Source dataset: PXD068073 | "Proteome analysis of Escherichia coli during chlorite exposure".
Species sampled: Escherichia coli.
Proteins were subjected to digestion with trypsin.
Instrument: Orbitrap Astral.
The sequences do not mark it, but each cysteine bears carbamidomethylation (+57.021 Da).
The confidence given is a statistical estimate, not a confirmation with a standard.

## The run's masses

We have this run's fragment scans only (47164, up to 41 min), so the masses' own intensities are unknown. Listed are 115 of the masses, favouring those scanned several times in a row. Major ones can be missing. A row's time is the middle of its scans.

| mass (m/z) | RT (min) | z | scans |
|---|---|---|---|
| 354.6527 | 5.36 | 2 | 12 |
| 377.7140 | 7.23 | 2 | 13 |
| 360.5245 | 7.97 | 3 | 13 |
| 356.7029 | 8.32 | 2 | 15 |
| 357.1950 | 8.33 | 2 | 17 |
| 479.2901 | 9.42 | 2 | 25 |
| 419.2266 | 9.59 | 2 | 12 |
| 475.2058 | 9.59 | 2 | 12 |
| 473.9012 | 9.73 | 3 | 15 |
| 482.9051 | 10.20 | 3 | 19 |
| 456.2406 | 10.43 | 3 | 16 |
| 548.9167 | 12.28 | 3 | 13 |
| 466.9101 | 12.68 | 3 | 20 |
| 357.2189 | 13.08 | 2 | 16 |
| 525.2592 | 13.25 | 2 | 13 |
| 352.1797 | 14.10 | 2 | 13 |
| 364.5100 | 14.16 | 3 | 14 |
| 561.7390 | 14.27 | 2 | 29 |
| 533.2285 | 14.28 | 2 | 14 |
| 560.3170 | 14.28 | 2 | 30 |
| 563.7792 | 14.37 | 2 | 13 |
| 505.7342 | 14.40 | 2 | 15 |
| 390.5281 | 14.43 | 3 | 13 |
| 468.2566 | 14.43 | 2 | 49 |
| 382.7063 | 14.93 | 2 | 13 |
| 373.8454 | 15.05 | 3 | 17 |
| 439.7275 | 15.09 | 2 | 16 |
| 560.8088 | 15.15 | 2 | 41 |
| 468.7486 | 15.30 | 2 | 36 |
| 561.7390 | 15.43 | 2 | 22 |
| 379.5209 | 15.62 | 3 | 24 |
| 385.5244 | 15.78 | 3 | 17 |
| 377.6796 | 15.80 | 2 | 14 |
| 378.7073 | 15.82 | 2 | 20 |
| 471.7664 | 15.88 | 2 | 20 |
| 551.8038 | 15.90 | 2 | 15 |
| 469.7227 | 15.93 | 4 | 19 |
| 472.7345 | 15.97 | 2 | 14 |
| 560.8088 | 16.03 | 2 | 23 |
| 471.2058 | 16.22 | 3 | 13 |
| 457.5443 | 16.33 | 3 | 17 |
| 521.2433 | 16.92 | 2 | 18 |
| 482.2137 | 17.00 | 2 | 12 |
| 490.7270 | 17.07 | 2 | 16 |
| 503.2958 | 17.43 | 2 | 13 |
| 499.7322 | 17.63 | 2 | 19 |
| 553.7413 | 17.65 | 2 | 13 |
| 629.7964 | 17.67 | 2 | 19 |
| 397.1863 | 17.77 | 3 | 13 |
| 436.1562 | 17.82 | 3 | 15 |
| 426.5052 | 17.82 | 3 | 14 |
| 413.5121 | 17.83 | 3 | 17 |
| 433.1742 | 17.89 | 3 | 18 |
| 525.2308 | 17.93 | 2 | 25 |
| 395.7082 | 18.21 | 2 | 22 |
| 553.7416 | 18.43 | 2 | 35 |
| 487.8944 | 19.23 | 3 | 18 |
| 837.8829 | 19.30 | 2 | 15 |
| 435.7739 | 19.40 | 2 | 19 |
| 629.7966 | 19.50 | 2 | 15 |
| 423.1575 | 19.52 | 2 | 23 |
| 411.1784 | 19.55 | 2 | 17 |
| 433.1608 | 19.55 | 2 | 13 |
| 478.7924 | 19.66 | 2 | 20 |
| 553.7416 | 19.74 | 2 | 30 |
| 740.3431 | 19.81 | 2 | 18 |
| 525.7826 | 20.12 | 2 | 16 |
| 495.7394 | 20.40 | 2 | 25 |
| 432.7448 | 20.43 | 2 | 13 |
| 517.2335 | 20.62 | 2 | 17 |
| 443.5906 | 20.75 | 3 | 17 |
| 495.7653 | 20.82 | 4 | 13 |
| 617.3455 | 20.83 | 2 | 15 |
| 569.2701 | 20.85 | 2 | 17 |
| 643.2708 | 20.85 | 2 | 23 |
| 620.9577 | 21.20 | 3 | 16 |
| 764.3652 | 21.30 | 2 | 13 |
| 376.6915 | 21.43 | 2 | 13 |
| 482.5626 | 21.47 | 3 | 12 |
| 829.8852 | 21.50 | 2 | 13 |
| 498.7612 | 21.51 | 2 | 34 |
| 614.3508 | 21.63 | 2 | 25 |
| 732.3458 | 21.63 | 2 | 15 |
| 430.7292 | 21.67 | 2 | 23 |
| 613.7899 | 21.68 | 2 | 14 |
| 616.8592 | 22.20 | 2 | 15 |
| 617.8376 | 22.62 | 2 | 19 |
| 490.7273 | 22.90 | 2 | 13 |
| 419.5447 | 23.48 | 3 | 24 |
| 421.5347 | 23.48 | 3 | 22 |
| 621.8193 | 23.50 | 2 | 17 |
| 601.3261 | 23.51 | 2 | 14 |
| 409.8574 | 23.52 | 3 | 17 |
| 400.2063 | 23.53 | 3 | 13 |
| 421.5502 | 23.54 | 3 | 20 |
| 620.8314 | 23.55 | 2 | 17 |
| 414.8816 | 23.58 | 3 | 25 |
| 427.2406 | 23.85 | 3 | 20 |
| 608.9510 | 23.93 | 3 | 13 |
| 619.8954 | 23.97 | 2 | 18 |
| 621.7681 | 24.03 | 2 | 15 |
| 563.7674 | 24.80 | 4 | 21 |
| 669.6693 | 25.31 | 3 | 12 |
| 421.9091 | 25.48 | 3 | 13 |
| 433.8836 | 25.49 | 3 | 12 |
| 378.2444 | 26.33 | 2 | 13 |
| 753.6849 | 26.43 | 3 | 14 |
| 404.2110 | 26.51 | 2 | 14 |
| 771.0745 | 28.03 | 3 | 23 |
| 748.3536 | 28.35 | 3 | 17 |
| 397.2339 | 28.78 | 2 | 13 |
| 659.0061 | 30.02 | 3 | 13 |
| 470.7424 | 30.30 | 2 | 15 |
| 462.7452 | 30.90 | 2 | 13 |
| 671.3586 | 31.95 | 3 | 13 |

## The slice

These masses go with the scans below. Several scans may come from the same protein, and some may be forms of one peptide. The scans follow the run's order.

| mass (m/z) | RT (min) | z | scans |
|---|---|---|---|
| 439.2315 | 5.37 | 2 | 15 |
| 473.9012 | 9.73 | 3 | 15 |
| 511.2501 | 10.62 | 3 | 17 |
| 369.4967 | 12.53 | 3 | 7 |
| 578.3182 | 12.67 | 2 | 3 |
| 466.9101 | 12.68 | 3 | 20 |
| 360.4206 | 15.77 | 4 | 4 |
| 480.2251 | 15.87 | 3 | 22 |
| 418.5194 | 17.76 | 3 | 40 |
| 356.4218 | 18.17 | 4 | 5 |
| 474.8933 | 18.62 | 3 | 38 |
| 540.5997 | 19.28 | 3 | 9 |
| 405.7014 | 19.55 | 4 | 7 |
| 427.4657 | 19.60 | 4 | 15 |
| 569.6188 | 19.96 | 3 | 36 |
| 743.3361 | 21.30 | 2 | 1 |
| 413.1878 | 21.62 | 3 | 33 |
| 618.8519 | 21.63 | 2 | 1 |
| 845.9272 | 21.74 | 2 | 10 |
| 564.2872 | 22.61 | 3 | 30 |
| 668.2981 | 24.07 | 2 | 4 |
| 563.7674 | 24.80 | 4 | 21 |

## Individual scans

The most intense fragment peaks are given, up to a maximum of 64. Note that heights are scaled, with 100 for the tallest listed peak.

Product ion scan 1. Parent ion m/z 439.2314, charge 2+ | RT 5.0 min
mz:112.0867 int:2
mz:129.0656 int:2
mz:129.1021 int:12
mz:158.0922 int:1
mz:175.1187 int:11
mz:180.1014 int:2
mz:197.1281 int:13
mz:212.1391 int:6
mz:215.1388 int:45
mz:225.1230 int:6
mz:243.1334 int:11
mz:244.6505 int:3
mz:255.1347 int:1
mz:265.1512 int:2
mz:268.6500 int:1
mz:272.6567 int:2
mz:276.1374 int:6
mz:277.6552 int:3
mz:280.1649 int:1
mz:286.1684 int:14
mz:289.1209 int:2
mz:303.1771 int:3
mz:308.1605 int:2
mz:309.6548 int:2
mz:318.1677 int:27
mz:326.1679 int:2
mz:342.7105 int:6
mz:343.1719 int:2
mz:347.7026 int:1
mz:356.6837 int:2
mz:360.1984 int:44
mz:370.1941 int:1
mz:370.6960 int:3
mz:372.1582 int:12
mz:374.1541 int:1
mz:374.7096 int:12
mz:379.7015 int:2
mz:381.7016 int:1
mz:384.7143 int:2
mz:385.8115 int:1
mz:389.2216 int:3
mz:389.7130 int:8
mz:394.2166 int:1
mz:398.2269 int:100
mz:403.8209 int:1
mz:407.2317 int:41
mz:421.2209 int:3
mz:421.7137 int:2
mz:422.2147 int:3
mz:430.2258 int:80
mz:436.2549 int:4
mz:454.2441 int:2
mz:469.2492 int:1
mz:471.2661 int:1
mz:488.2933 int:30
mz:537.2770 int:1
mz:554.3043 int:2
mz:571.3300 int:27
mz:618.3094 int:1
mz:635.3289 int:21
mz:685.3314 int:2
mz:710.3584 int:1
Interpretation: EIM[+15.9949]KGQR, confident, 99%
From: Periplasmic chaperone Spy (spy, P77754)
What each peak is: imm. R-NH3 112.0867, y1-NH3+ 158.0922, y1+ 175.1187, a2+ 215.1388, b2-H2O+ 225.1230, b2+ 243.1334, y4++ 244.6505, int(M[+15.9949]K) 276.1374, y5-CH4SO++ 286.1684, y2+ 303.1771, y5-NH3++ 309.6548, y5++ 318.1677, b3-CH4SO+ 326.1679, y6-CH4SO++ 342.7105, y3-NH3+ 343.1719, y3+ 360.1984, b3-H2O+ 372.1582, y6++ 374.7096, int(IM[+15.9949]K) 389.2216, precursor-CH4SO++ 407.2317, precursor-H2O++ 430.2258, y4-NH3+ 471.2661, y4+ 488.2933, y5-CH4SO+ 571.3300, y5+ 635.3289, b6-H2O+ 685.3314

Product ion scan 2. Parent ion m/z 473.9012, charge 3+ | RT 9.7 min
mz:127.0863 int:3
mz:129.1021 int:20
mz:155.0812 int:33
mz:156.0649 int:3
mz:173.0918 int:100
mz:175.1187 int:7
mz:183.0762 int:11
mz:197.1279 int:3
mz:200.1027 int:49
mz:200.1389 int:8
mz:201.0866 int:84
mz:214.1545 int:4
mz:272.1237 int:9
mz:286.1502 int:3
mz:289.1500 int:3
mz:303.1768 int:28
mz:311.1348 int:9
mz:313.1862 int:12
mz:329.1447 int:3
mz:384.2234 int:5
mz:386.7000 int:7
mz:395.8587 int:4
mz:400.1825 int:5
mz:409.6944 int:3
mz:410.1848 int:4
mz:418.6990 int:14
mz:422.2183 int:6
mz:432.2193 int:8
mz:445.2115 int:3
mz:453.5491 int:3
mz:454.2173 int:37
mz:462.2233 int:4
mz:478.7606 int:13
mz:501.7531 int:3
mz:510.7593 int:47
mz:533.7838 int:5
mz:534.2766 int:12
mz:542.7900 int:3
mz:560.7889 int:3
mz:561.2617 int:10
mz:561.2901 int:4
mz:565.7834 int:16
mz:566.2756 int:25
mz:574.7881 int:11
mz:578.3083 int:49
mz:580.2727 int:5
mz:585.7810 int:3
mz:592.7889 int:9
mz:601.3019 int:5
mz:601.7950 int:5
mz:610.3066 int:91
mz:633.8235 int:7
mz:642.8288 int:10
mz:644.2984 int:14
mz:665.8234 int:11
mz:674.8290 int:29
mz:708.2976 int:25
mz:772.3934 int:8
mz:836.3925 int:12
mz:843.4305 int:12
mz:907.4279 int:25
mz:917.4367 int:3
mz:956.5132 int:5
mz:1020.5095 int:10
Interpretation: AEAQIAKM[+15.9949]EEQR, confident, 99%
From: Periplasmic chaperone Spy (spy, P77754)
What each peak is: a2+ 173.0918, y1+ 175.1187, b2-H2O+ 183.0762, int(AQ) 200.1027, int(AK) 200.1389, b2+ 201.0866, b3+ 272.1237, y2-NH3+ 286.1502, y2+ 303.1768, int(EAQ-H2O) 311.1348, int(AQI) 313.1862, int(EAQ) 329.1447, int(AQIA) 384.2234, y6-CH4SO++ 386.7000, b4+ 400.1825, y6-H2O++ 409.6944, y6-NH3++ 410.1848, y6++ 418.6990, y7-CH4SO++ 422.2183, y3+ 432.2193, y7-H2O++ 445.2115, y7++ 454.2173, y8-CH4SO++ 478.7606, y8-H2O++ 501.7531, y8++ 510.7593, y9-CH4SO++ 542.7900, y4+ 561.2617, y9-H2O++ 565.7834, y9-NH3++ 566.2756, y9++ 574.7881, y10-CH4SO++ 578.3083, y10-H2O++ 601.3019, y10-NH3++ 601.7950, y10++ 610.3066, y11-CH4SO++ 642.8288, y5-CH4SO+ 644.2984, y11-H2O++ 665.8234, y11++ 674.8290, y5+ 708.2976, y6-CH4SO+ 772.3934, y6+ 836.3925, y7-CH4SO+ 843.4305, y7+ 907.4279, y8-CH4SO+ 956.5132, y8+ 1020.5095

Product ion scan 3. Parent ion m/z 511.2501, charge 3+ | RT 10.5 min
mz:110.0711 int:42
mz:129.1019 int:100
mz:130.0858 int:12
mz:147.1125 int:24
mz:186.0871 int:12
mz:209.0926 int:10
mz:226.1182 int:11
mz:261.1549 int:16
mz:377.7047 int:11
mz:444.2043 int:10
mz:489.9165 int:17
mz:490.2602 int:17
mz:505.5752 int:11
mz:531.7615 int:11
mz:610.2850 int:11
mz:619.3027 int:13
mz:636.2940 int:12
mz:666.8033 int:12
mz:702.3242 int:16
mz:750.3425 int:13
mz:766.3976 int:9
Interpretation: KANM[+15.9949]LAHMETQNK, confident, 98%
From: Periplasmic chaperone Spy (spy, P77754)
What each peak is: imm. H 110.0711, y1-H2O+ 129.1019, y1-NH3+ 130.0858, y1+ 147.1125, int(AN) 186.0871, y2+ 261.1549, y7++ 444.2043, precursor-CH4SO+++ 489.9165, y4+ 490.2602, precursor-NH3+++ 505.5752, y5+ 619.3027, b11++ 636.2940, y11++ 666.8033, y12++ 702.3242, y6+ 750.3425

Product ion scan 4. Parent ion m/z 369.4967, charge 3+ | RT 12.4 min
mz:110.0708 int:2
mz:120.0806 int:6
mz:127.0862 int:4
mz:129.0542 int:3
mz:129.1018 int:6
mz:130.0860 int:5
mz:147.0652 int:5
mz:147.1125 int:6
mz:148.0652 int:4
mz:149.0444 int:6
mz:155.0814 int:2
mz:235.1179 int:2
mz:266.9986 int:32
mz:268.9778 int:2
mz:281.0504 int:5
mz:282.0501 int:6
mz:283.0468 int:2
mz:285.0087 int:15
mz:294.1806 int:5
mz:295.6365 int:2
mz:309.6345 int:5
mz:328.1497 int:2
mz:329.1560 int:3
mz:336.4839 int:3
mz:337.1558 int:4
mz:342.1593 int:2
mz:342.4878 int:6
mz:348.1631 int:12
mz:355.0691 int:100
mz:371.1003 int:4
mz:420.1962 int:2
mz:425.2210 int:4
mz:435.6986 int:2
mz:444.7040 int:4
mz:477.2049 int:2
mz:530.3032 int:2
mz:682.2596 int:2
Interpretation: GPHQDM[+15.9949]MFK, fairly confident, 85%; else another sequence or form, doubtful, 15%
From: Periplasmic chaperone Spy (spy, P77754)
What each peak is: imm. H 110.0708, imm. F 120.0806, a2+ 127.0862, y1-H2O+ 129.1018, y1-NH3+ 130.0860, y1+ 147.1125, b2+ 155.0814, y2+ 294.1806, precursor-CH4SO+++ 348.1631, b4+ 420.1962, y3+ 425.2210, b6+ 682.2596

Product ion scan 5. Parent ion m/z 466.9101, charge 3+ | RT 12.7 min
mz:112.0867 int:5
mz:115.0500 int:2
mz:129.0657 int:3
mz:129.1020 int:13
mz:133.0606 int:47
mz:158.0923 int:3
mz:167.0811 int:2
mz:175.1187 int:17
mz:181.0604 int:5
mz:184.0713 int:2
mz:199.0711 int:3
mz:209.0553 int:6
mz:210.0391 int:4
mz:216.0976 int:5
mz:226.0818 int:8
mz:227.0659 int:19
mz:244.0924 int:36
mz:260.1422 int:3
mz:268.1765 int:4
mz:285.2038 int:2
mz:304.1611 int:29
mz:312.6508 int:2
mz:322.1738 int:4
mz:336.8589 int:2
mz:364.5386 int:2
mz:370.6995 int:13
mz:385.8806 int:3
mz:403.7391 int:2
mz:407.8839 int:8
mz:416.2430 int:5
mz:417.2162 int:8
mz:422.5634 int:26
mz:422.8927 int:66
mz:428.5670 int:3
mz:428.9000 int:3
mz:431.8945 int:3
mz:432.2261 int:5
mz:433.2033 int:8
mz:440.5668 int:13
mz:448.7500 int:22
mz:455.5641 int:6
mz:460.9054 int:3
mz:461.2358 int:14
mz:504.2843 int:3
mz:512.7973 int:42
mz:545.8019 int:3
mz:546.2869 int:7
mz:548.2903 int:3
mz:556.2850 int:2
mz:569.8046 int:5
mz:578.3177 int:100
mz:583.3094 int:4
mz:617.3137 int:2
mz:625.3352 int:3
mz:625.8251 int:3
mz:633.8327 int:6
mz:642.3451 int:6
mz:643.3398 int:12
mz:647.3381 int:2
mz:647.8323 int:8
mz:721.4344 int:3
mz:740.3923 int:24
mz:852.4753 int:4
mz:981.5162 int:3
Interpretation: DQMKRPPLEER, confident, 99%
From: Periplasmic chaperone Spy (spy, P77754)
What each peak is: imm. R-NH3 112.0867, y1-NH3+ 158.0923, y1+ 175.1187, a2+ 216.0976, b2-H2O+ 226.0818, b2-NH3+ 227.0659, b2+ 244.0924, int(MK) 260.1422, int(KR) 285.2038, y2+ 304.1611, y5++ 322.1738, y6++ 370.6995, y9+++ 385.8806, int(MKR) 416.2430, y10+++ 428.5670, y10+++ iso1 428.9000, y3+ 433.2033, y7++ 448.7500, precursor-H2O+++ 460.9054, precursor-NH3+++ 461.2358, y8-NH3++ 504.2843, y8++ 512.7973, y4+ 546.2869, y9-NH3++ 569.8046, y9++ 578.3177, y5-H2O+ 625.3352, y10-NH3++ 633.8327, y10++ 642.3451, y5+ 643.3398, y6+ 740.3923

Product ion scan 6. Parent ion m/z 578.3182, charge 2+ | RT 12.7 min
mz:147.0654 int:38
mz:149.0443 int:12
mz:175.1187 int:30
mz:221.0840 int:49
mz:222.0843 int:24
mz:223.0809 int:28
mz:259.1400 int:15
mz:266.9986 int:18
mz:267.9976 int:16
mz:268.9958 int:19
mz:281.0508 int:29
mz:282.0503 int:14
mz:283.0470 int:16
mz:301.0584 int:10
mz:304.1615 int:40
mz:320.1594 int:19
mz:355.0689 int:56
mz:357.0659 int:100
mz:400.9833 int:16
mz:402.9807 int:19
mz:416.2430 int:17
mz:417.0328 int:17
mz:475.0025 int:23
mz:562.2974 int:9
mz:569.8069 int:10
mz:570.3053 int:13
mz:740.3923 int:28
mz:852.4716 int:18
Compared with scan 5, this peptide measures about 243.09 Da lighter. The peaks in common include scan 5's y1+, y2+ and y6+.
Interpretation: MKRPPLEER, tentative, 55%; else another sequence or form, tentative, 45%
From: Periplasmic chaperone Spy (spy, P77754), if the peptide is right
What each peak is: y1+ 175.1187, y2+ 304.1615, b3+ 416.2430, precursor-NH3++ 569.8069, precursor-NH3++ iso1 570.3053, y6+ 740.3923, b7+ 852.4716

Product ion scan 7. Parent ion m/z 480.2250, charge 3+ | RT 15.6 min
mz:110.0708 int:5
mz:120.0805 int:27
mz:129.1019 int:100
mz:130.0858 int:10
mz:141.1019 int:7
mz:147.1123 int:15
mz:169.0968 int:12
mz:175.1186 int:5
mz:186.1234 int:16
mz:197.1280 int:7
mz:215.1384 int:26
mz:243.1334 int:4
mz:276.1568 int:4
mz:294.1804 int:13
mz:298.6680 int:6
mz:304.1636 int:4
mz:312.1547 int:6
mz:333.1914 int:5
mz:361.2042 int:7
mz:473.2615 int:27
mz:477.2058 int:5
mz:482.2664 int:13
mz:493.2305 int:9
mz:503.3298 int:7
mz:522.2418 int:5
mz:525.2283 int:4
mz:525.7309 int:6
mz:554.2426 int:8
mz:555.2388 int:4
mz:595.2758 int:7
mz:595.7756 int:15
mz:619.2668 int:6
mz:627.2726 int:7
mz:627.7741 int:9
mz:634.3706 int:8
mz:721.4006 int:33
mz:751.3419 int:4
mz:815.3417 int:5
Interpretation: GKFGPHQDM[+15.9949]MFK, leaning, 65%; else GKFGPHQDMM[+15.9949]FK, doubtful, 35%
From: Periplasmic chaperone Spy (spy, P77754)
What each peak is (top candidate): imm. H 110.0708, imm. F 120.0805, y1-H2O+ 129.1019, y1-NH3+ 130.0858, y1+ 147.1123, b2-NH3+ 169.0968, b2+ 186.1234, y2+ 294.1804, b3+ 333.1914, y8-CH4SO++ 493.2305, y8++ 525.2283, y8++ iso1 525.7309, y4-H2O+ 554.2426, y10-CH4SO++ 595.2758, y10++ 627.2726, y10++ iso1 627.7741, y6-CH4SO+ 751.3419, y6+ 815.3417

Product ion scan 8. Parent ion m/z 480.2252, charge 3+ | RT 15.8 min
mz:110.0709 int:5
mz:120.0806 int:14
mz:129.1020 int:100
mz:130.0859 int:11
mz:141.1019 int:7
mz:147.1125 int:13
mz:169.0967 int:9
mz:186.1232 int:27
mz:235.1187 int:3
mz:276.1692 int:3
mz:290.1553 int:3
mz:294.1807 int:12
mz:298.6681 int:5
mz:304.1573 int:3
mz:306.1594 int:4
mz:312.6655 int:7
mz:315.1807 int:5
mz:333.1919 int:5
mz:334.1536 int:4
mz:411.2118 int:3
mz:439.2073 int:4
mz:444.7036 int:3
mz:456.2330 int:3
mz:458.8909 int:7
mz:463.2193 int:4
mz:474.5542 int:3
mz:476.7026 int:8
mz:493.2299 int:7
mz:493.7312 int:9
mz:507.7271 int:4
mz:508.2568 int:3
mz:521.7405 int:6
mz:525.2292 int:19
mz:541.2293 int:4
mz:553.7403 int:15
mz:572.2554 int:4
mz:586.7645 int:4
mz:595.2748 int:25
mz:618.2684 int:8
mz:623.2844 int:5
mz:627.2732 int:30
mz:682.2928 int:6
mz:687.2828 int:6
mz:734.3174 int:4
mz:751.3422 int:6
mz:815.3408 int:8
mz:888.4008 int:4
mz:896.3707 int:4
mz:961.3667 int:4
Interpretation: GKFGPHQDM[+15.9949]MFK, fairly confident, 85%; else GKFGPHQDMM[+15.9949]FK, doubtful, 15%
From: Periplasmic chaperone Spy (spy, P77754)
What each peak is (top candidate): imm. H 110.0709, imm. F 120.0806, y1-H2O+ 129.1020, y1-NH3+ 130.0859, y1+ 147.1125, b2-NH3+ 169.0967, b2+ 186.1232, int(PH) 235.1187, y2-H2O+ 276.1692, y2+ 294.1807, b6++ 312.6655, b3-H2O+ 315.1807, b3+ 333.1919, int(FGPH) 439.2073, y7-CH4SO++ 444.7036, precursor-CH4SO+++ 458.8909, y7++ 476.7026, y8-CH4SO++ 493.2299, y8-CH4SO++ iso1 493.7312, b9++ 507.7271, y4-CH4SO+ 508.2568, y9-CH4SO++ 521.7405, y8++ 525.2292, y9++ 553.7403, y4+ 572.2554, y10-CH4SO++ 595.2748, y10-H2O++ 618.2684, y5-CH4SO+ 623.2844, y10++ 627.2732, y5+ 687.2828, y6-CH4SO+ 751.3422, y6+ 815.3408, y7-CH4SO+ 888.4008

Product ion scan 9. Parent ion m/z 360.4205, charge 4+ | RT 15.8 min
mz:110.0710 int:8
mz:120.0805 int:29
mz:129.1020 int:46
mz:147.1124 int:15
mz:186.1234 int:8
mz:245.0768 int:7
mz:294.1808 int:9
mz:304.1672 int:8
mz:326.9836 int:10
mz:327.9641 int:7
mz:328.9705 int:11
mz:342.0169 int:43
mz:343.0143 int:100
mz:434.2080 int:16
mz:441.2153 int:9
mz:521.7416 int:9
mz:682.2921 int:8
Same neutral mass as scan 8, at another charge and at about the same time. A modification may sit on another residue here, which would move the fragments between the two sites. Shared peaks include that scan's b2+, y1+ and y2+.
Interpretation: GKFGPHQDMM[+15.9949]FK, leaning, 70%; else GKFGPHQDM[+15.9949]MFK, doubtful, 15%
From: Periplasmic chaperone Spy (spy, P77754)
What each peak is (top candidate): imm. H 110.0710, imm. F 120.0805, y1-H2O+ 129.1020, y1+ 147.1124, b2+ 186.1234, y2+ 294.1808, b8++ 434.2080, y3+ 441.2153

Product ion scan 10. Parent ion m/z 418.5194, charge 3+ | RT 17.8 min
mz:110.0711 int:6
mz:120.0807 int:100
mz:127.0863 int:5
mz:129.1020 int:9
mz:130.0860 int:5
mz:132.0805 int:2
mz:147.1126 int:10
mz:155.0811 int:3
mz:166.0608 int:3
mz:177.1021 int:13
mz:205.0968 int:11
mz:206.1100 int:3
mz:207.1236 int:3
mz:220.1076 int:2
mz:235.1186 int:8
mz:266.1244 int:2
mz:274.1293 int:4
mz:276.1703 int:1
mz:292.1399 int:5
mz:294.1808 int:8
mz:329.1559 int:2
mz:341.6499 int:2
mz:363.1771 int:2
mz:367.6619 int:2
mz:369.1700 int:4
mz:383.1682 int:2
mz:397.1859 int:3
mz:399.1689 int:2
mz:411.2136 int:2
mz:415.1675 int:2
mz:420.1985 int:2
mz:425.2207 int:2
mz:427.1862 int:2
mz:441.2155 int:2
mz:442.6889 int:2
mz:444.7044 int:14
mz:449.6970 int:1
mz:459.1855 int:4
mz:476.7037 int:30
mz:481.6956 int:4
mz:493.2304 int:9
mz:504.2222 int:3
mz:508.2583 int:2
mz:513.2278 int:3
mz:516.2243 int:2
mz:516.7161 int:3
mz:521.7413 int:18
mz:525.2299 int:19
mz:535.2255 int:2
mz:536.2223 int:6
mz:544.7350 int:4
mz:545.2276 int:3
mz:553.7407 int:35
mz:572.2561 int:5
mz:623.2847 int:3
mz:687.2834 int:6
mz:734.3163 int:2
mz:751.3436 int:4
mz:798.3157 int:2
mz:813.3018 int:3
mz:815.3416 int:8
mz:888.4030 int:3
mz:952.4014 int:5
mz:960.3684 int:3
Relative to scan 4, this peptide measures about 147.07 Da heavier. Recurring here: scan 4's y1+, y2+ and y3+.
Interpretation: FGPHQDM[+15.9949]MFK, leaning, 75%; else FGPHQDMM[+15.9949]FK, doubtful, 20%
From: Periplasmic chaperone Spy (spy, P77754)
What each peak is (top candidate): imm. H 110.0711, imm. F 120.0807, int(GP-CO) 127.0863, y1-H2O+ 129.1020, y1-NH3+ 130.0860, y1+ 147.1126, int(GP) 155.0811, a2+ 177.1021, b2+ 205.0968, int(PH-CO) 207.1236, b4++ 220.1076, int(PH) 235.1186, int(HQ) 266.1244, y2-H2O+ 276.1703, int(GPH) 292.1399, y2+ 294.1808, b6++ 341.6499, int(PHQ) 363.1771, precursor-CH4SO+++ 397.1859, y6-H2O++ 399.1689, b7++ 415.1675, int(GPHQ) 420.1985, y3+ 425.2207, y7-CH4SO++ 444.7044, y7++ 476.7037, y8-CH4SO++ 493.2304, y4-CH4SO+ 508.2583, y8-H2O++ 516.2243, y8-NH3++ 516.7161, y9-CH4SO++ 521.7413, y8++ 525.2299, y9-H2O++ 544.7350, y9++ 553.7407, y4+ 572.2561, y5-CH4SO+ 623.2847, y5+ 687.2834, y6-CH4SO+ 751.3436, y6-NH3+ 798.3157, y6+ 815.3416, y7-CH4SO+ 888.4030, y7+ 952.4014, b8+ 960.3684

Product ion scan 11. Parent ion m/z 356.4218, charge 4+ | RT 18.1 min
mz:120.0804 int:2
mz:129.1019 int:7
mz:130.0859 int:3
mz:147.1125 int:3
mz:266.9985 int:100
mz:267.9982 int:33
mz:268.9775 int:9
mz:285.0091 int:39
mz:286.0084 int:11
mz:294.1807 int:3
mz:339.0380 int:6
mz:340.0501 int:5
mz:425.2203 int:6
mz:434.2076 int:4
Compared with scan 4, this peptide measures about 316.19 Da heavier. The peaks in common include that scan's y1+, y2+ and y3+.
Interpretation: GKFGPHQDMMFK, fairly confident, 90%
From: Periplasmic chaperone Spy (spy, P77754)
What each peak is: imm. F 120.0804, y1-H2O+ 129.1019, y1-NH3+ 130.0859, y1+ 147.1125, y2+ 294.1807, y3+ 425.2203, b8++ 434.2076

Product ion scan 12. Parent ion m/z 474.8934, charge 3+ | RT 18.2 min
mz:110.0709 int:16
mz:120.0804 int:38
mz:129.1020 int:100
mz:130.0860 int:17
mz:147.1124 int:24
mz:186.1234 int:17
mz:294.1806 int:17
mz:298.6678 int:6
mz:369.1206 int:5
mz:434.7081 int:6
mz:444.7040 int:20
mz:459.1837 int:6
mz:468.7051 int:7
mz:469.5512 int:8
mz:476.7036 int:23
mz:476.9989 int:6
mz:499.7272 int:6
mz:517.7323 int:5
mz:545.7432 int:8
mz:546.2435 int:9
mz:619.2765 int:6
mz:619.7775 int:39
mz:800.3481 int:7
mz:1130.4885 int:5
Relative to scan 8, the neutral mass is about 16.00 Da lighter. Shared peaks include scan 8's b2+, y1+ and y2+. Moved by the same mass, divided by the ion's charge: that scan's b9++ to 499.7272, y7++ to 468.7051, y9++ to 545.7432, y10++ to 619.2765.
Interpretation: GKFGPHQDMMFK, confident, 99%
From: Periplasmic chaperone Spy (spy, P77754)
What each peak is: imm. H 110.0709, imm. F 120.0804, y1-H2O+ 129.1020, y1-NH3+ 130.0860, y1+ 147.1124, b2+ 186.1234, y2+ 294.1806, y7++ 468.7051, b9++ 499.7272, y9++ 545.7432, y9++ iso1 546.2435, y10++ 619.2765

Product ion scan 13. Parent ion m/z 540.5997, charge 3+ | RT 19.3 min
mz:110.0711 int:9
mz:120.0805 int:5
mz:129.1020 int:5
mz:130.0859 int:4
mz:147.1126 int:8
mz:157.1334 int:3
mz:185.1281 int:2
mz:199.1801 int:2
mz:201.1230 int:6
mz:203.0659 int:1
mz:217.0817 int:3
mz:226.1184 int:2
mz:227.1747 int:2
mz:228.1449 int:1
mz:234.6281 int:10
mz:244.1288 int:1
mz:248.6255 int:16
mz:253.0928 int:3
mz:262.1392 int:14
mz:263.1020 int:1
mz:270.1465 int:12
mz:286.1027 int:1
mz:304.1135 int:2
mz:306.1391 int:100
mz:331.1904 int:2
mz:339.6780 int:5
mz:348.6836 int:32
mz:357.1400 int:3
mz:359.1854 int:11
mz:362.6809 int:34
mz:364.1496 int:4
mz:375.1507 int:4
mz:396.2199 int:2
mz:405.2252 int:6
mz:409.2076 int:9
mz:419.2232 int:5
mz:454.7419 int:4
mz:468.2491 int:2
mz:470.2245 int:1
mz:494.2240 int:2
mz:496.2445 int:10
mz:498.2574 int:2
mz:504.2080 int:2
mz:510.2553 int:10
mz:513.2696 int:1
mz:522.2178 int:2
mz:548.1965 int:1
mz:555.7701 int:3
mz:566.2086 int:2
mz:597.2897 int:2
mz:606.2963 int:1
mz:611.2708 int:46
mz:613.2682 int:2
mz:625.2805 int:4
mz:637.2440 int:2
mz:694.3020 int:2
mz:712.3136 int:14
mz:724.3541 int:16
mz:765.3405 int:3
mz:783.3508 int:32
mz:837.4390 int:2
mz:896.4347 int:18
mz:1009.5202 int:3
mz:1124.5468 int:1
Interpretation: RAMHDIIASDTFDK, confident, 99%
From: Periplasmic chaperone Spy (spy, P77754)
What each peak is: imm. H 110.0711, imm. F 120.0805, y1-H2O+ 129.1020, y1-NH3+ 130.0859, y1+ 147.1126, int(IA-CO) 157.1334, int(IA) 185.1281, int(II-CO) 199.1801, int(SD) 203.0659, int(DT) 217.0817, int(II) 227.1747, b2+ 228.1449, y2-H2O+ 244.1288, b4++ 248.6255, int(HD) 253.0928, y2+ 262.1392, int(FD) 263.1020, int(SDT-H2O) 286.1027, int(SDT) 304.1135, b5++ 306.1391, a3+ 331.1904, b3+ 359.1854, b6++ 362.6809, int(DTF) 364.1496, int(ASDT) 375.1507, y3+ 409.2076, b7++ 419.2232, b8++ 454.7419, a4+ 468.2491, b4+ 496.2445, b9++ 498.2574, y4+ 510.2553, b10++ 555.7701, b11-H2O++ 597.2897, b11++ 606.2963, b5+ 611.2708, y5+ 625.2805, y6-H2O+ 694.3020, y6+ 712.3136, b6+ 724.3541, y7-H2O+ 765.3405, y7+ 783.3508, b7+ 837.4390, y8+ 896.4347, y9+ 1009.5202, y10+ 1124.5468

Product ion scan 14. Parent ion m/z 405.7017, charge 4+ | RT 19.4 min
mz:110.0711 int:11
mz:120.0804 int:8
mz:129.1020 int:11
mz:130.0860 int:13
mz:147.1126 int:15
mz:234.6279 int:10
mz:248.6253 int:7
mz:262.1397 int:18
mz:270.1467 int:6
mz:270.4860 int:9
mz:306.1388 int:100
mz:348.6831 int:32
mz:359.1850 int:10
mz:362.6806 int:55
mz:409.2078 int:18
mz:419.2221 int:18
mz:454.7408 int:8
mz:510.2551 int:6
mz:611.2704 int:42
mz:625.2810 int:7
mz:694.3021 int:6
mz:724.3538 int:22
Same neutral mass as scan 13, in a different charge state and at about the same time. Recurring here: scan 13's b6++, b7++, b8++, y1+, y2+, y3+, y4+ and y5+.
Interpretation: RAMHDIIASDTFDK, confident, 99%
From: Periplasmic chaperone Spy (spy, P77754)
What each peak is: imm. H 110.0711, imm. F 120.0804, y1-H2O+ 129.1020, y1-NH3+ 130.0860, y1+ 147.1126, b4++ 248.6253, y2+ 262.1397, b5++ 306.1388, b3+ 359.1850, b6++ 362.6806, y3+ 409.2078, b7++ 419.2221, b8++ 454.7408, y4+ 510.2551, b5+ 611.2704, y5+ 625.2810, y6-H2O+ 694.3021, b6+ 724.3538

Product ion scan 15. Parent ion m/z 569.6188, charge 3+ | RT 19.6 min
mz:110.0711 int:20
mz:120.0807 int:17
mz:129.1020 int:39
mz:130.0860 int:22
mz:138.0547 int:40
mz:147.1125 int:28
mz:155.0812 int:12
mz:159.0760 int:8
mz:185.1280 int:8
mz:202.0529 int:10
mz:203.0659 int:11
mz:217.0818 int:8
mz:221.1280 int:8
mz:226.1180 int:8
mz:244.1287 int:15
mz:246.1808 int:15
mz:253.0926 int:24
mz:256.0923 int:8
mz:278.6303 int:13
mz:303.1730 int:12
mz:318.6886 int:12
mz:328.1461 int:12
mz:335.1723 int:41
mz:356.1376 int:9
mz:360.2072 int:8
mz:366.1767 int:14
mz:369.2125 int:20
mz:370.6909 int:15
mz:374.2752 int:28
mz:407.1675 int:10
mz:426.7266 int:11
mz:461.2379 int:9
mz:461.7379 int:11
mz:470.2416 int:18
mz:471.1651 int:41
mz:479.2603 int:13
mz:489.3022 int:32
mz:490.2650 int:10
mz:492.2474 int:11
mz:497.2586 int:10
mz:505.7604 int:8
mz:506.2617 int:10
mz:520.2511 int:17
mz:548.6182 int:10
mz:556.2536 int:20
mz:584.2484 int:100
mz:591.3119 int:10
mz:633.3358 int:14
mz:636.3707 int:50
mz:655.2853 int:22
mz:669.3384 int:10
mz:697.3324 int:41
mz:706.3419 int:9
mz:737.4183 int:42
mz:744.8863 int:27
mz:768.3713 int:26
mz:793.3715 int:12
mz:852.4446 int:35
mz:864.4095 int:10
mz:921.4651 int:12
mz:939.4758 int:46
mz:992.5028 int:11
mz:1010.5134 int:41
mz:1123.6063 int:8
Interpretation: AM[+15.9949]HDIIASDTFDKVK, confident, 99%
From: Periplasmic chaperone Spy (spy, P77754)
What each peak is: imm. H 110.0711, imm. F 120.0807, y1-H2O+ 129.1020, y1-NH3+ 130.0860, y1+ 147.1125, b2-CH4SO+ 155.0812, int(AS) 159.0760, int(IA) 185.1280, int(SD) 203.0659, int(DT) 217.0818, int(DK) 244.1287, y2+ 246.1808, int(HD) 253.0926, y5++ 318.6886, a3+ 328.1461, b3+ 356.1376, y6-H2O++ 360.2072, int(HDI) 366.1767, y6++ 369.2125, y3+ 374.2752, b4-CH4SO+ 407.1675, y7++ 426.7266, y8-H2O++ 461.2379, y8++ 470.2416, b4+ 471.1651, int(HDII) 479.2603, y4+ 489.3022, int(FDKV) 490.2650, int(TFDK) 492.2474, y9++ 505.7604, y9++ iso1 506.2617, b5-CH4SO+ 520.2511, a5+ 556.2536, b5+ 584.2484, b6-CH4SO+ 633.3358, y5+ 636.3707, a6+ 669.3384, b6+ 697.3324, y6+ 737.4183, y13++ 744.8863, b7+ 768.3713, y7+ 852.4446, y8-H2O+ 921.4651, y8+ 939.4758, y9-H2O+ 992.5028, y9+ 1010.5134, y10+ 1123.6063

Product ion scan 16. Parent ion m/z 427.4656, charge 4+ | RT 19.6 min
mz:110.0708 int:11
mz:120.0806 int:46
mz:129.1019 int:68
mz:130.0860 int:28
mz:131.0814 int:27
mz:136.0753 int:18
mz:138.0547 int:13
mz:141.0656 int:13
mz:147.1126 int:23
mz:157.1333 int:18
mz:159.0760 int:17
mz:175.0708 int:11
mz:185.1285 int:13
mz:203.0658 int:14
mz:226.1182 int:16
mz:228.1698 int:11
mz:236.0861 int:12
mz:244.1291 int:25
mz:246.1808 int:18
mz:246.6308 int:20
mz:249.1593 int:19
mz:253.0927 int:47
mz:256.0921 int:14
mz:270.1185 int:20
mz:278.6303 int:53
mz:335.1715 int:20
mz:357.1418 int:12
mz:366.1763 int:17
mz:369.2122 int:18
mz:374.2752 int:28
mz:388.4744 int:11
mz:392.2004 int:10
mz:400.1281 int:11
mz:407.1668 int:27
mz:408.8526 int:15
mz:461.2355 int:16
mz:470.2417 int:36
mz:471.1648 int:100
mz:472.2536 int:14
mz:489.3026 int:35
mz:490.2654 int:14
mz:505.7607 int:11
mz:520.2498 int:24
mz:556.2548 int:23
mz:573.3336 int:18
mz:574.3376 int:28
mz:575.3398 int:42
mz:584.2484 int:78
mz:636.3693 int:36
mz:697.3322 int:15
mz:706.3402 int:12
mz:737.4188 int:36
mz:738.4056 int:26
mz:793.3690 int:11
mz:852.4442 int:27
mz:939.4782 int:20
The same neutral mass as scan 15, in a different charge state and at about the same time. Recurring here: scan 15's y4+, y5+, y6+, y6++, y7+, y8+, y8++ and y9++.
Interpretation: AM[+15.9949]HDIIASDTFDKVK, confident, 98%
From: Periplasmic chaperone Spy (spy, P77754)
What each peak is: imm. H 110.0708, imm. F 120.0806, y1-H2O+ 129.1019, y1-NH3+ 130.0860, int(AS-CO) 131.0814, int(AS-H2O) 141.0656, y1+ 147.1126, int(IA-CO) 157.1333, int(AS) 159.0760, int(SD-CO) 175.0708, int(IA) 185.1285, int(SD) 203.0658, y2-H2O+ 228.1698, b4++ 236.0861, int(DK) 244.1291, y2+ 246.1808, int(HD) 253.0927, int(HDI) 366.1763, y6++ 369.2122, y3+ 374.2752, int(M[+15.9949]HD) 400.1281, b4-CH4SO+ 407.1668, y8-H2O++ 461.2355, y8++ 470.2417, b4+ 471.1648, y4+ 489.3026, int(FDKV) 490.2654, y9++ 505.7607, b5-CH4SO+ 520.2498, a5+ 556.2548, b5+ 584.2484, y5+ 636.3693, b6+ 697.3322, y6+ 737.4188, y7+ 852.4442, y8+ 939.4782

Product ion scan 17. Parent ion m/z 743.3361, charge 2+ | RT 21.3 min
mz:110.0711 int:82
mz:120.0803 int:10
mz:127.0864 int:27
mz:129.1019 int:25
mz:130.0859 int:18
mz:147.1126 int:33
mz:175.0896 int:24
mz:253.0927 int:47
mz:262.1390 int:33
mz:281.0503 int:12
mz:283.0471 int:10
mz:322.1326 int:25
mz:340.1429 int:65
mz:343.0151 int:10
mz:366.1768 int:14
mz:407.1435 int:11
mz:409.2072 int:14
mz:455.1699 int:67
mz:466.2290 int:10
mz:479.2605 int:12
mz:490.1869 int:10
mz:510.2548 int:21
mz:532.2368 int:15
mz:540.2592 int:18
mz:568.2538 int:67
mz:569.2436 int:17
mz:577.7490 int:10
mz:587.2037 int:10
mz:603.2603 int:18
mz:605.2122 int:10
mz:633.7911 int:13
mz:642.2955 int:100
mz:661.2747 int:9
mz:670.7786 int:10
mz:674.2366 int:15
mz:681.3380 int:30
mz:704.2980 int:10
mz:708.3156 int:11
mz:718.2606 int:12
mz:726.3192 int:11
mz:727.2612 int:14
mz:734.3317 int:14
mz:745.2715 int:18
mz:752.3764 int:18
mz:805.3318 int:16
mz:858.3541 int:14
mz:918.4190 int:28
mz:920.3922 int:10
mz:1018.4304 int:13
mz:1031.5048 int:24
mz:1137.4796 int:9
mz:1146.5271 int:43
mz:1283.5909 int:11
Relative to scan 13, this peptide measures about 134.12 Da lighter. Shared peaks include that scan's y1+, y2+, y3+ and y4+.
Interpretation: AMHDIIASDTFDK with a sodium ion in place of a proton (+21.982 Da) (unlocalised), fairly confident, 90%
From: Periplasmic chaperone Spy (spy, P77754)
What each peak is: imm. H 110.0711, imm. F 120.0803, y1-H2O+ 129.1019, y1-NH3+ 130.0859, y1+ 147.1126, a2+ 175.0896, int(HD) 253.0927, y2+ 262.1390, b3-H2O+ 322.1326, b3+ 340.1429, int(HDI) 366.1768, y3+ 409.2072, b4+ 455.1699, int(HDII) 479.2605, y4+ 510.2548, a5+ 540.2592, b5+ 568.2538, y11++ 642.2955, b12-H2O++ 661.2747, b6+ 681.3380, precursor-H2O++ 734.3317, b7+ 752.3764, y7+ 805.3318, y8+ 918.4190, y9+ 1031.5048, y10+ 1146.5271, y11+ 1283.5909

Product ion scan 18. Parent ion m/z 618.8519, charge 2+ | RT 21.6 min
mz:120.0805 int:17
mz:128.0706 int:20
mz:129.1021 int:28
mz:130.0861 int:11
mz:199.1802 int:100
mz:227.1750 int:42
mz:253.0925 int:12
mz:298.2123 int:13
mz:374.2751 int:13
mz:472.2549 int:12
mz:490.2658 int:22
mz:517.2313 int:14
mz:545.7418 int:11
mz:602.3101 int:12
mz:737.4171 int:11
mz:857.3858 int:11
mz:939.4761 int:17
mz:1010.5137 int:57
Against scan 16, the neutral mass is about 470.14 Da lighter. Recurring here: that scan's y3+, y6+ and y8+.
Interpretation: IIASDTFDKVK, leaning, 70%; else another sequence or form, doubtful, 30%
From: Periplasmic chaperone Spy (spy, P77754), if the peptide is right
What each peak is: imm. F 120.0805, y1-H2O+ 129.1021, y1-NH3+ 130.0861, a2+ 199.1802, b2+ 227.1750, b3+ 298.2123, y3+ 374.2751, int(FDKV) 490.2658, y6+ 737.4171, y8+ 939.4761, y9+ 1010.5137

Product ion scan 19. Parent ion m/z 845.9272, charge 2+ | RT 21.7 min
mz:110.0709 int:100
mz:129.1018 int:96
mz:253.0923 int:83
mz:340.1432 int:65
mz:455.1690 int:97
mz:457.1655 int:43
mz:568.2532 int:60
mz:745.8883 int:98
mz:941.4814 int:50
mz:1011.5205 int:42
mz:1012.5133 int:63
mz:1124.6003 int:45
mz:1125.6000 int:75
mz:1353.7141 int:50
Relative to scan 15, the neutral mass is about 15.99 Da lighter. Shifted by that mass: scan 15's b3+ to 340.1432, b4+ to 455.1690, b5+ to 568.2532.
Interpretation: AMHDIIASDTFDKVK, tentative, 60%; else another sequence or form, tentative, 40%
From: Periplasmic chaperone Spy (spy, P77754), if the peptide is right
What each peak is: imm. H 110.0709, y1-H2O+ 129.1018, b3+ 340.1432, b4+ 455.1690, b5+ 568.2532

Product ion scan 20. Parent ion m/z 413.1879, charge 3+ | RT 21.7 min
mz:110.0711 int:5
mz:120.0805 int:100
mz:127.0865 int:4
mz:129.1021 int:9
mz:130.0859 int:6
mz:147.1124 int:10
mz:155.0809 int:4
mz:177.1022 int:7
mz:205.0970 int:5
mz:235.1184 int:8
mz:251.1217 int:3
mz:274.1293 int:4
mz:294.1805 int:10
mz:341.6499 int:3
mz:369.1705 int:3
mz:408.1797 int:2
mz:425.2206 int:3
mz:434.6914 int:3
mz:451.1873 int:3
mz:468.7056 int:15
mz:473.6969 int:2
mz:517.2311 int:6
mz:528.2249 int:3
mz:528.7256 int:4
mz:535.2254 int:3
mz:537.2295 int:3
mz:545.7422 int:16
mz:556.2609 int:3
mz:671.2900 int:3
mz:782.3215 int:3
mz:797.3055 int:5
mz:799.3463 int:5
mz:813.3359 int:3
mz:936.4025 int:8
Relative to scan 11, this peptide measures about 185.12 Da lighter. The peaks in common include that scan's y1+, y2+ and y3+. Moved by the same mass, divided by the ion's charge: scan 11's b8++ to 341.6499 (b6++ here).
Interpretation: FGPHQDMMFK, confident, 99%
From: Periplasmic chaperone Spy (spy, P77754)
What each peak is: imm. H 110.0711, imm. F 120.0805, int(GP-CO) 127.0865, y1-H2O+ 129.1021, y1-NH3+ 130.0859, y1+ 147.1124, int(GP) 155.0809, a2+ 177.1022, b2+ 205.0970, int(PH) 235.1184, y2+ 294.1805, b6++ 341.6499, y3+ 425.2206, y7++ 468.7056, y8++ 517.2311, y9++ 545.7422, y4+ 556.2609, y5+ 671.2900, y6-NH3+ 782.3215, y6+ 799.3463, b7+ 813.3359, y7+ 936.4025

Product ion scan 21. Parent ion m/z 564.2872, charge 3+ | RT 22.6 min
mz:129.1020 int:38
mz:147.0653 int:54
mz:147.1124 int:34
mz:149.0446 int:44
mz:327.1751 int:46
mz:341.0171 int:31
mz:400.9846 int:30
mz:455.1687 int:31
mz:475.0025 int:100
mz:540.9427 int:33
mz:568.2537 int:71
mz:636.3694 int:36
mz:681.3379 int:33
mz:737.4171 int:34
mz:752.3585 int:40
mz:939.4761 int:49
Against scan 16, the neutral mass is about 15.99 Da lighter. Recurring here: that scan's y1+, y5+, y6+ and y8+. Shifted by that mass: scan 16's b4+ to 455.1687, b5+ to 568.2537, b6+ to 681.3379.
Interpretation: AMHDIIASDTFDKVK, confident, 99%
From: Periplasmic chaperone Spy (spy, P77754)
What each peak is: y1-H2O+ 129.1020, y1+ 147.1124, b4+ 455.1687, b5+ 568.2537, y5+ 636.3694, b6+ 681.3379, y6+ 737.4171, y8+ 939.4761

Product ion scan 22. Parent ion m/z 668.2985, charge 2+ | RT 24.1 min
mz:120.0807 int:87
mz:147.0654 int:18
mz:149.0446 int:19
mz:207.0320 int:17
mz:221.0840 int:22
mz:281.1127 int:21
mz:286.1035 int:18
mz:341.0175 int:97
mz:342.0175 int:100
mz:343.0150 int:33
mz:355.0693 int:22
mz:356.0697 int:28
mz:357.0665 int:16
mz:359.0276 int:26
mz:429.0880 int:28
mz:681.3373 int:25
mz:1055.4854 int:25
Interpretation: AMHDIIASDTFD, tentative, 60%; else another sequence or form, tentative, 40%
From: Periplasmic chaperone Spy (spy, P77754), if the peptide is right
What each peak is: imm. F 120.0807, y2+ 281.1127, b6+ 681.3373, b10+ 1055.4854

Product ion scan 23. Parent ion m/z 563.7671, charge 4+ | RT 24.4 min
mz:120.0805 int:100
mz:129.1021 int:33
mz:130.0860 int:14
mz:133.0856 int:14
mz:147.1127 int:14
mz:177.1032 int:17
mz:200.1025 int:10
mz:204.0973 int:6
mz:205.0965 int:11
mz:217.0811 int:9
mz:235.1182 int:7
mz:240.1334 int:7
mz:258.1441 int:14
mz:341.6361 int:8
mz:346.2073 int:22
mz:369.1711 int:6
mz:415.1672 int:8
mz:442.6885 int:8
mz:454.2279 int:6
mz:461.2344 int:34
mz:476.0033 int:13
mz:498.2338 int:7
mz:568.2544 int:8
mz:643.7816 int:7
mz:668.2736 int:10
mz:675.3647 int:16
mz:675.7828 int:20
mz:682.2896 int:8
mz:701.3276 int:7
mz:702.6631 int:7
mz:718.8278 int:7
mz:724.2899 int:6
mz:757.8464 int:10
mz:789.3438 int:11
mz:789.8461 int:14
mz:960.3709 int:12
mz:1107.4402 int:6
Interpretation: FGPHQDM[+15.9949]MFKDLNLTDAQK, leaning, 80%; else FGPHQDMM[+15.9949]FKDLNLTDAQK, doubtful, 15%
From: Periplasmic chaperone Spy (spy, P77754)
What each peak is (top candidate): imm. F 120.0805, y1-H2O+ 129.1021, y1-NH3+ 130.0860, y1+ 147.1127, a2+ 177.1032, int(AQ) 200.1025, b2+ 205.0965, int(TD) 217.0811, int(PH) 235.1182, y2-NH3+ 258.1441, y3+ 346.2073, b7++ 415.1672, y4+ 461.2344, y6+ 675.3647, b11++ 675.7828, b6+ 682.2896, b13++ 789.3438, b13++ iso1 789.8461, b8+ 960.3709, b9+ 1107.4402

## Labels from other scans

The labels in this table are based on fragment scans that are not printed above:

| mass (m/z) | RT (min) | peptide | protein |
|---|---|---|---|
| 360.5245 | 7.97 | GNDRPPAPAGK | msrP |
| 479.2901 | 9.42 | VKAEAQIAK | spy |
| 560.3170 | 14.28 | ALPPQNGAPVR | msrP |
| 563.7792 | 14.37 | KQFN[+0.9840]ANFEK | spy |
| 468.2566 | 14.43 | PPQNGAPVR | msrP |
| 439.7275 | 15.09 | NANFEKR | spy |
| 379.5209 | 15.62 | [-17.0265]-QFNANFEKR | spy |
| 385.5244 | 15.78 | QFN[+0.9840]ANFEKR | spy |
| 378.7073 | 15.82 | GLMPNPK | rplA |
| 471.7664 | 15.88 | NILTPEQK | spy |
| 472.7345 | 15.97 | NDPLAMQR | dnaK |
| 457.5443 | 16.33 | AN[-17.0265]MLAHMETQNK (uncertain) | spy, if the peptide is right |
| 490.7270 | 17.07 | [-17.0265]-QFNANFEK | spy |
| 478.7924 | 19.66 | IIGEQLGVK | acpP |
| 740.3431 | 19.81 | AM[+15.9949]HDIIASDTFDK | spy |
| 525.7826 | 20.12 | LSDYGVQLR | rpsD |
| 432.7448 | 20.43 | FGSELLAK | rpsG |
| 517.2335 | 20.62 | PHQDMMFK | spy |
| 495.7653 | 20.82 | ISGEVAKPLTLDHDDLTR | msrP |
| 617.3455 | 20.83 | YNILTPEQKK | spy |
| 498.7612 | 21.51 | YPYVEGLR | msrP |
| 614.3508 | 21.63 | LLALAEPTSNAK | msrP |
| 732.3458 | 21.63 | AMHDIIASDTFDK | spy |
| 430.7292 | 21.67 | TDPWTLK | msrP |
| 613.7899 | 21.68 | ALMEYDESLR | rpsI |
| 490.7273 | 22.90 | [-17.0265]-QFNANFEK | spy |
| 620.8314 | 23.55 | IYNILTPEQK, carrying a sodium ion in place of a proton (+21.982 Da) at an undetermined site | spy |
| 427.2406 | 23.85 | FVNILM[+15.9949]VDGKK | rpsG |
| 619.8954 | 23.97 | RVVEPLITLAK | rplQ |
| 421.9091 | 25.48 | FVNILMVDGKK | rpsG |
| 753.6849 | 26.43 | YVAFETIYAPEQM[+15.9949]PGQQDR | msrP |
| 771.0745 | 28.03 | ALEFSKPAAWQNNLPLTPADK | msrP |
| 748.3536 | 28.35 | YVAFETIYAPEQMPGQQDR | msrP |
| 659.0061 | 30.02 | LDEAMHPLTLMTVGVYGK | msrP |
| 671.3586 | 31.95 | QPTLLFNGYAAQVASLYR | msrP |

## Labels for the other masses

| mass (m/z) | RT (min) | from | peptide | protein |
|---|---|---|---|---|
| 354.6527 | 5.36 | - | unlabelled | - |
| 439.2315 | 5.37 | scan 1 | EIM[+15.9949]KGQR | spy |
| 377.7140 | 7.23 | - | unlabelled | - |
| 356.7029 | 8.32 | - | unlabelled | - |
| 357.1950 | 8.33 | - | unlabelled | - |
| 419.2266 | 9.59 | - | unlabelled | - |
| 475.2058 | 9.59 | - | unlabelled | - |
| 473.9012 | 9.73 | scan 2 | AEAQIAKM[+15.9949]EEQR | spy |
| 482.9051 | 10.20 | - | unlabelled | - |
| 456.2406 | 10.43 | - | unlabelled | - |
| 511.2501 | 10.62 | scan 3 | KANM[+15.9949]LAHMETQNK | spy |
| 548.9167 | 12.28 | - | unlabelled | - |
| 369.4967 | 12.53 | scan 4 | GPHQDM[+15.9949]MFK | spy |
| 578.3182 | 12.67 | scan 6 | MKRPPLEER (uncertain) | spy, if the peptide is right |
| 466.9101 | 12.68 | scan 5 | DQMKRPPLEER | spy |
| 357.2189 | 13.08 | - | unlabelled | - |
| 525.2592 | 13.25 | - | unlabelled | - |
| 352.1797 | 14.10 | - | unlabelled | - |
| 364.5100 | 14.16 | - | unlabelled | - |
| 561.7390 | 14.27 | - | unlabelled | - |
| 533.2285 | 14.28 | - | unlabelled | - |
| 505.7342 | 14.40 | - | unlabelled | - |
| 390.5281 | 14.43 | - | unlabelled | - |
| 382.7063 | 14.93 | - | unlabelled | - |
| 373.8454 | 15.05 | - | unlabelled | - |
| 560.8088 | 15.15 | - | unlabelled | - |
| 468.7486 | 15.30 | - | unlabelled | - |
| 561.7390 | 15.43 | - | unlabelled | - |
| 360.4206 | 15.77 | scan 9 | GKFGPHQDMM[+15.9949]FK (site uncertain) | spy |
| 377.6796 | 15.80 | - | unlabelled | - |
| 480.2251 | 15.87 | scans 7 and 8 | GKFGPHQDM[+15.9949]MFK (site uncertain) | spy |
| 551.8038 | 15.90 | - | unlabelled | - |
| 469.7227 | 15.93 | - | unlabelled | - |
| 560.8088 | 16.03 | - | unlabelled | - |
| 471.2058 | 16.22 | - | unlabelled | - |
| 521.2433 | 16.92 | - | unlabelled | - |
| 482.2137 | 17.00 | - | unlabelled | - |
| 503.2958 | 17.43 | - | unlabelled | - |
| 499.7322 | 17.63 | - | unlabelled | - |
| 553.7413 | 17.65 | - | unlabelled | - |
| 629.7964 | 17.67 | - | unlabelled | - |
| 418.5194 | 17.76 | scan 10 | FGPHQDM[+15.9949]MFK (site uncertain) | spy |
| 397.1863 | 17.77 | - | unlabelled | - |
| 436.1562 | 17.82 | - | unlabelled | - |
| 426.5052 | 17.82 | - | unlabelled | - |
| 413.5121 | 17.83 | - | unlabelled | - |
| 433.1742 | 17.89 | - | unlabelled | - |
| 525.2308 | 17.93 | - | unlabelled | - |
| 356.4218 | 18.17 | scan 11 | GKFGPHQDMMFK | spy |
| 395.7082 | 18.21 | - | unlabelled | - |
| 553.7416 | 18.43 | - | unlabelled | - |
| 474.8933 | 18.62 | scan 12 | GKFGPHQDMMFK | spy |
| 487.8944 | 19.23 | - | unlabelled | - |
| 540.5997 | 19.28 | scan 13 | RAMHDIIASDTFDK | spy |
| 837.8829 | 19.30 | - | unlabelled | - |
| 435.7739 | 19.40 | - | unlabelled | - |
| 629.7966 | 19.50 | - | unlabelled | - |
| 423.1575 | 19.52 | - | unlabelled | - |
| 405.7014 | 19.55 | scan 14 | RAMHDIIASDTFDK | spy |
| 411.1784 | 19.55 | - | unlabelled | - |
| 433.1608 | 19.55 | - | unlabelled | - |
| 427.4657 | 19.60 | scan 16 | AM[+15.9949]HDIIASDTFDKVK | spy |
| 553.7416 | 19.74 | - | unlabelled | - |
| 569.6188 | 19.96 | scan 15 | AM[+15.9949]HDIIASDTFDKVK | spy |
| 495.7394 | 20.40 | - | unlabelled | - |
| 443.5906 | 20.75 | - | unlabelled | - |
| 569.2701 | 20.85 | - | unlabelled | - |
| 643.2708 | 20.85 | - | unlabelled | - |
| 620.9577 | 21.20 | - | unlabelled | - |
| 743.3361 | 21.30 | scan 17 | AMHDIIASDTFDK with a sodium ion in place of a proton (+21.982 Da); the site is not settled | spy |
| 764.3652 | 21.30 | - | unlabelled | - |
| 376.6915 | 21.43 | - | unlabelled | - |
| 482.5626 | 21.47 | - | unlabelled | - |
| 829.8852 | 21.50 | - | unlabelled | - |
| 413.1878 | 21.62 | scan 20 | FGPHQDMMFK | spy |
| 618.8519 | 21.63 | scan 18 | IIASDTFDKVK (uncertain) | spy, if the peptide is right |
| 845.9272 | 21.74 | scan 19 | AMHDIIASDTFDKVK (uncertain) | spy, if the peptide is right |
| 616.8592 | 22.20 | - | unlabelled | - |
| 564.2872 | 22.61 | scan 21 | AMHDIIASDTFDKVK | spy |
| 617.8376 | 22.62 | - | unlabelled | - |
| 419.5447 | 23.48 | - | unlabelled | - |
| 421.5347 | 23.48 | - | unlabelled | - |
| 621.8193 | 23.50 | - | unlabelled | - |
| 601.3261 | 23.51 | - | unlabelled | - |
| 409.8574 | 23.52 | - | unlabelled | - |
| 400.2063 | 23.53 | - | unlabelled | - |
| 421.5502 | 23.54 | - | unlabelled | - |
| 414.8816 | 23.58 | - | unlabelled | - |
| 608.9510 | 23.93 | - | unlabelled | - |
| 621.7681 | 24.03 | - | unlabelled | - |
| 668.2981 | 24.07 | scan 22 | AMHDIIASDTFD (uncertain) | spy, if the peptide is right |
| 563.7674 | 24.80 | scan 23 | FGPHQDM[+15.9949]MFKDLNLTDAQK (site uncertain) | spy |
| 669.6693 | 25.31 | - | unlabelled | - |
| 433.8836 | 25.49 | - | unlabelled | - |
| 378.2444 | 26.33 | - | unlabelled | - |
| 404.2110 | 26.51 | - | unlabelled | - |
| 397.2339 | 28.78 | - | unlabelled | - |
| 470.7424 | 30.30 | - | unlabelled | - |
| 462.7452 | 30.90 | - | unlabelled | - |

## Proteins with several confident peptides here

- Scans 1, 2, 3, 4, 5, 7, 8, 9, 10, 11, 12, 13, 14, 15, 16, 17, 20, 21 and 23: 11 peptides of Periplasmic chaperone Spy (spy, P77754). These scans cover residues 42-62 and 67-125 of its 161 residues. Scans 6, 18, 19 and 22 may belong here too.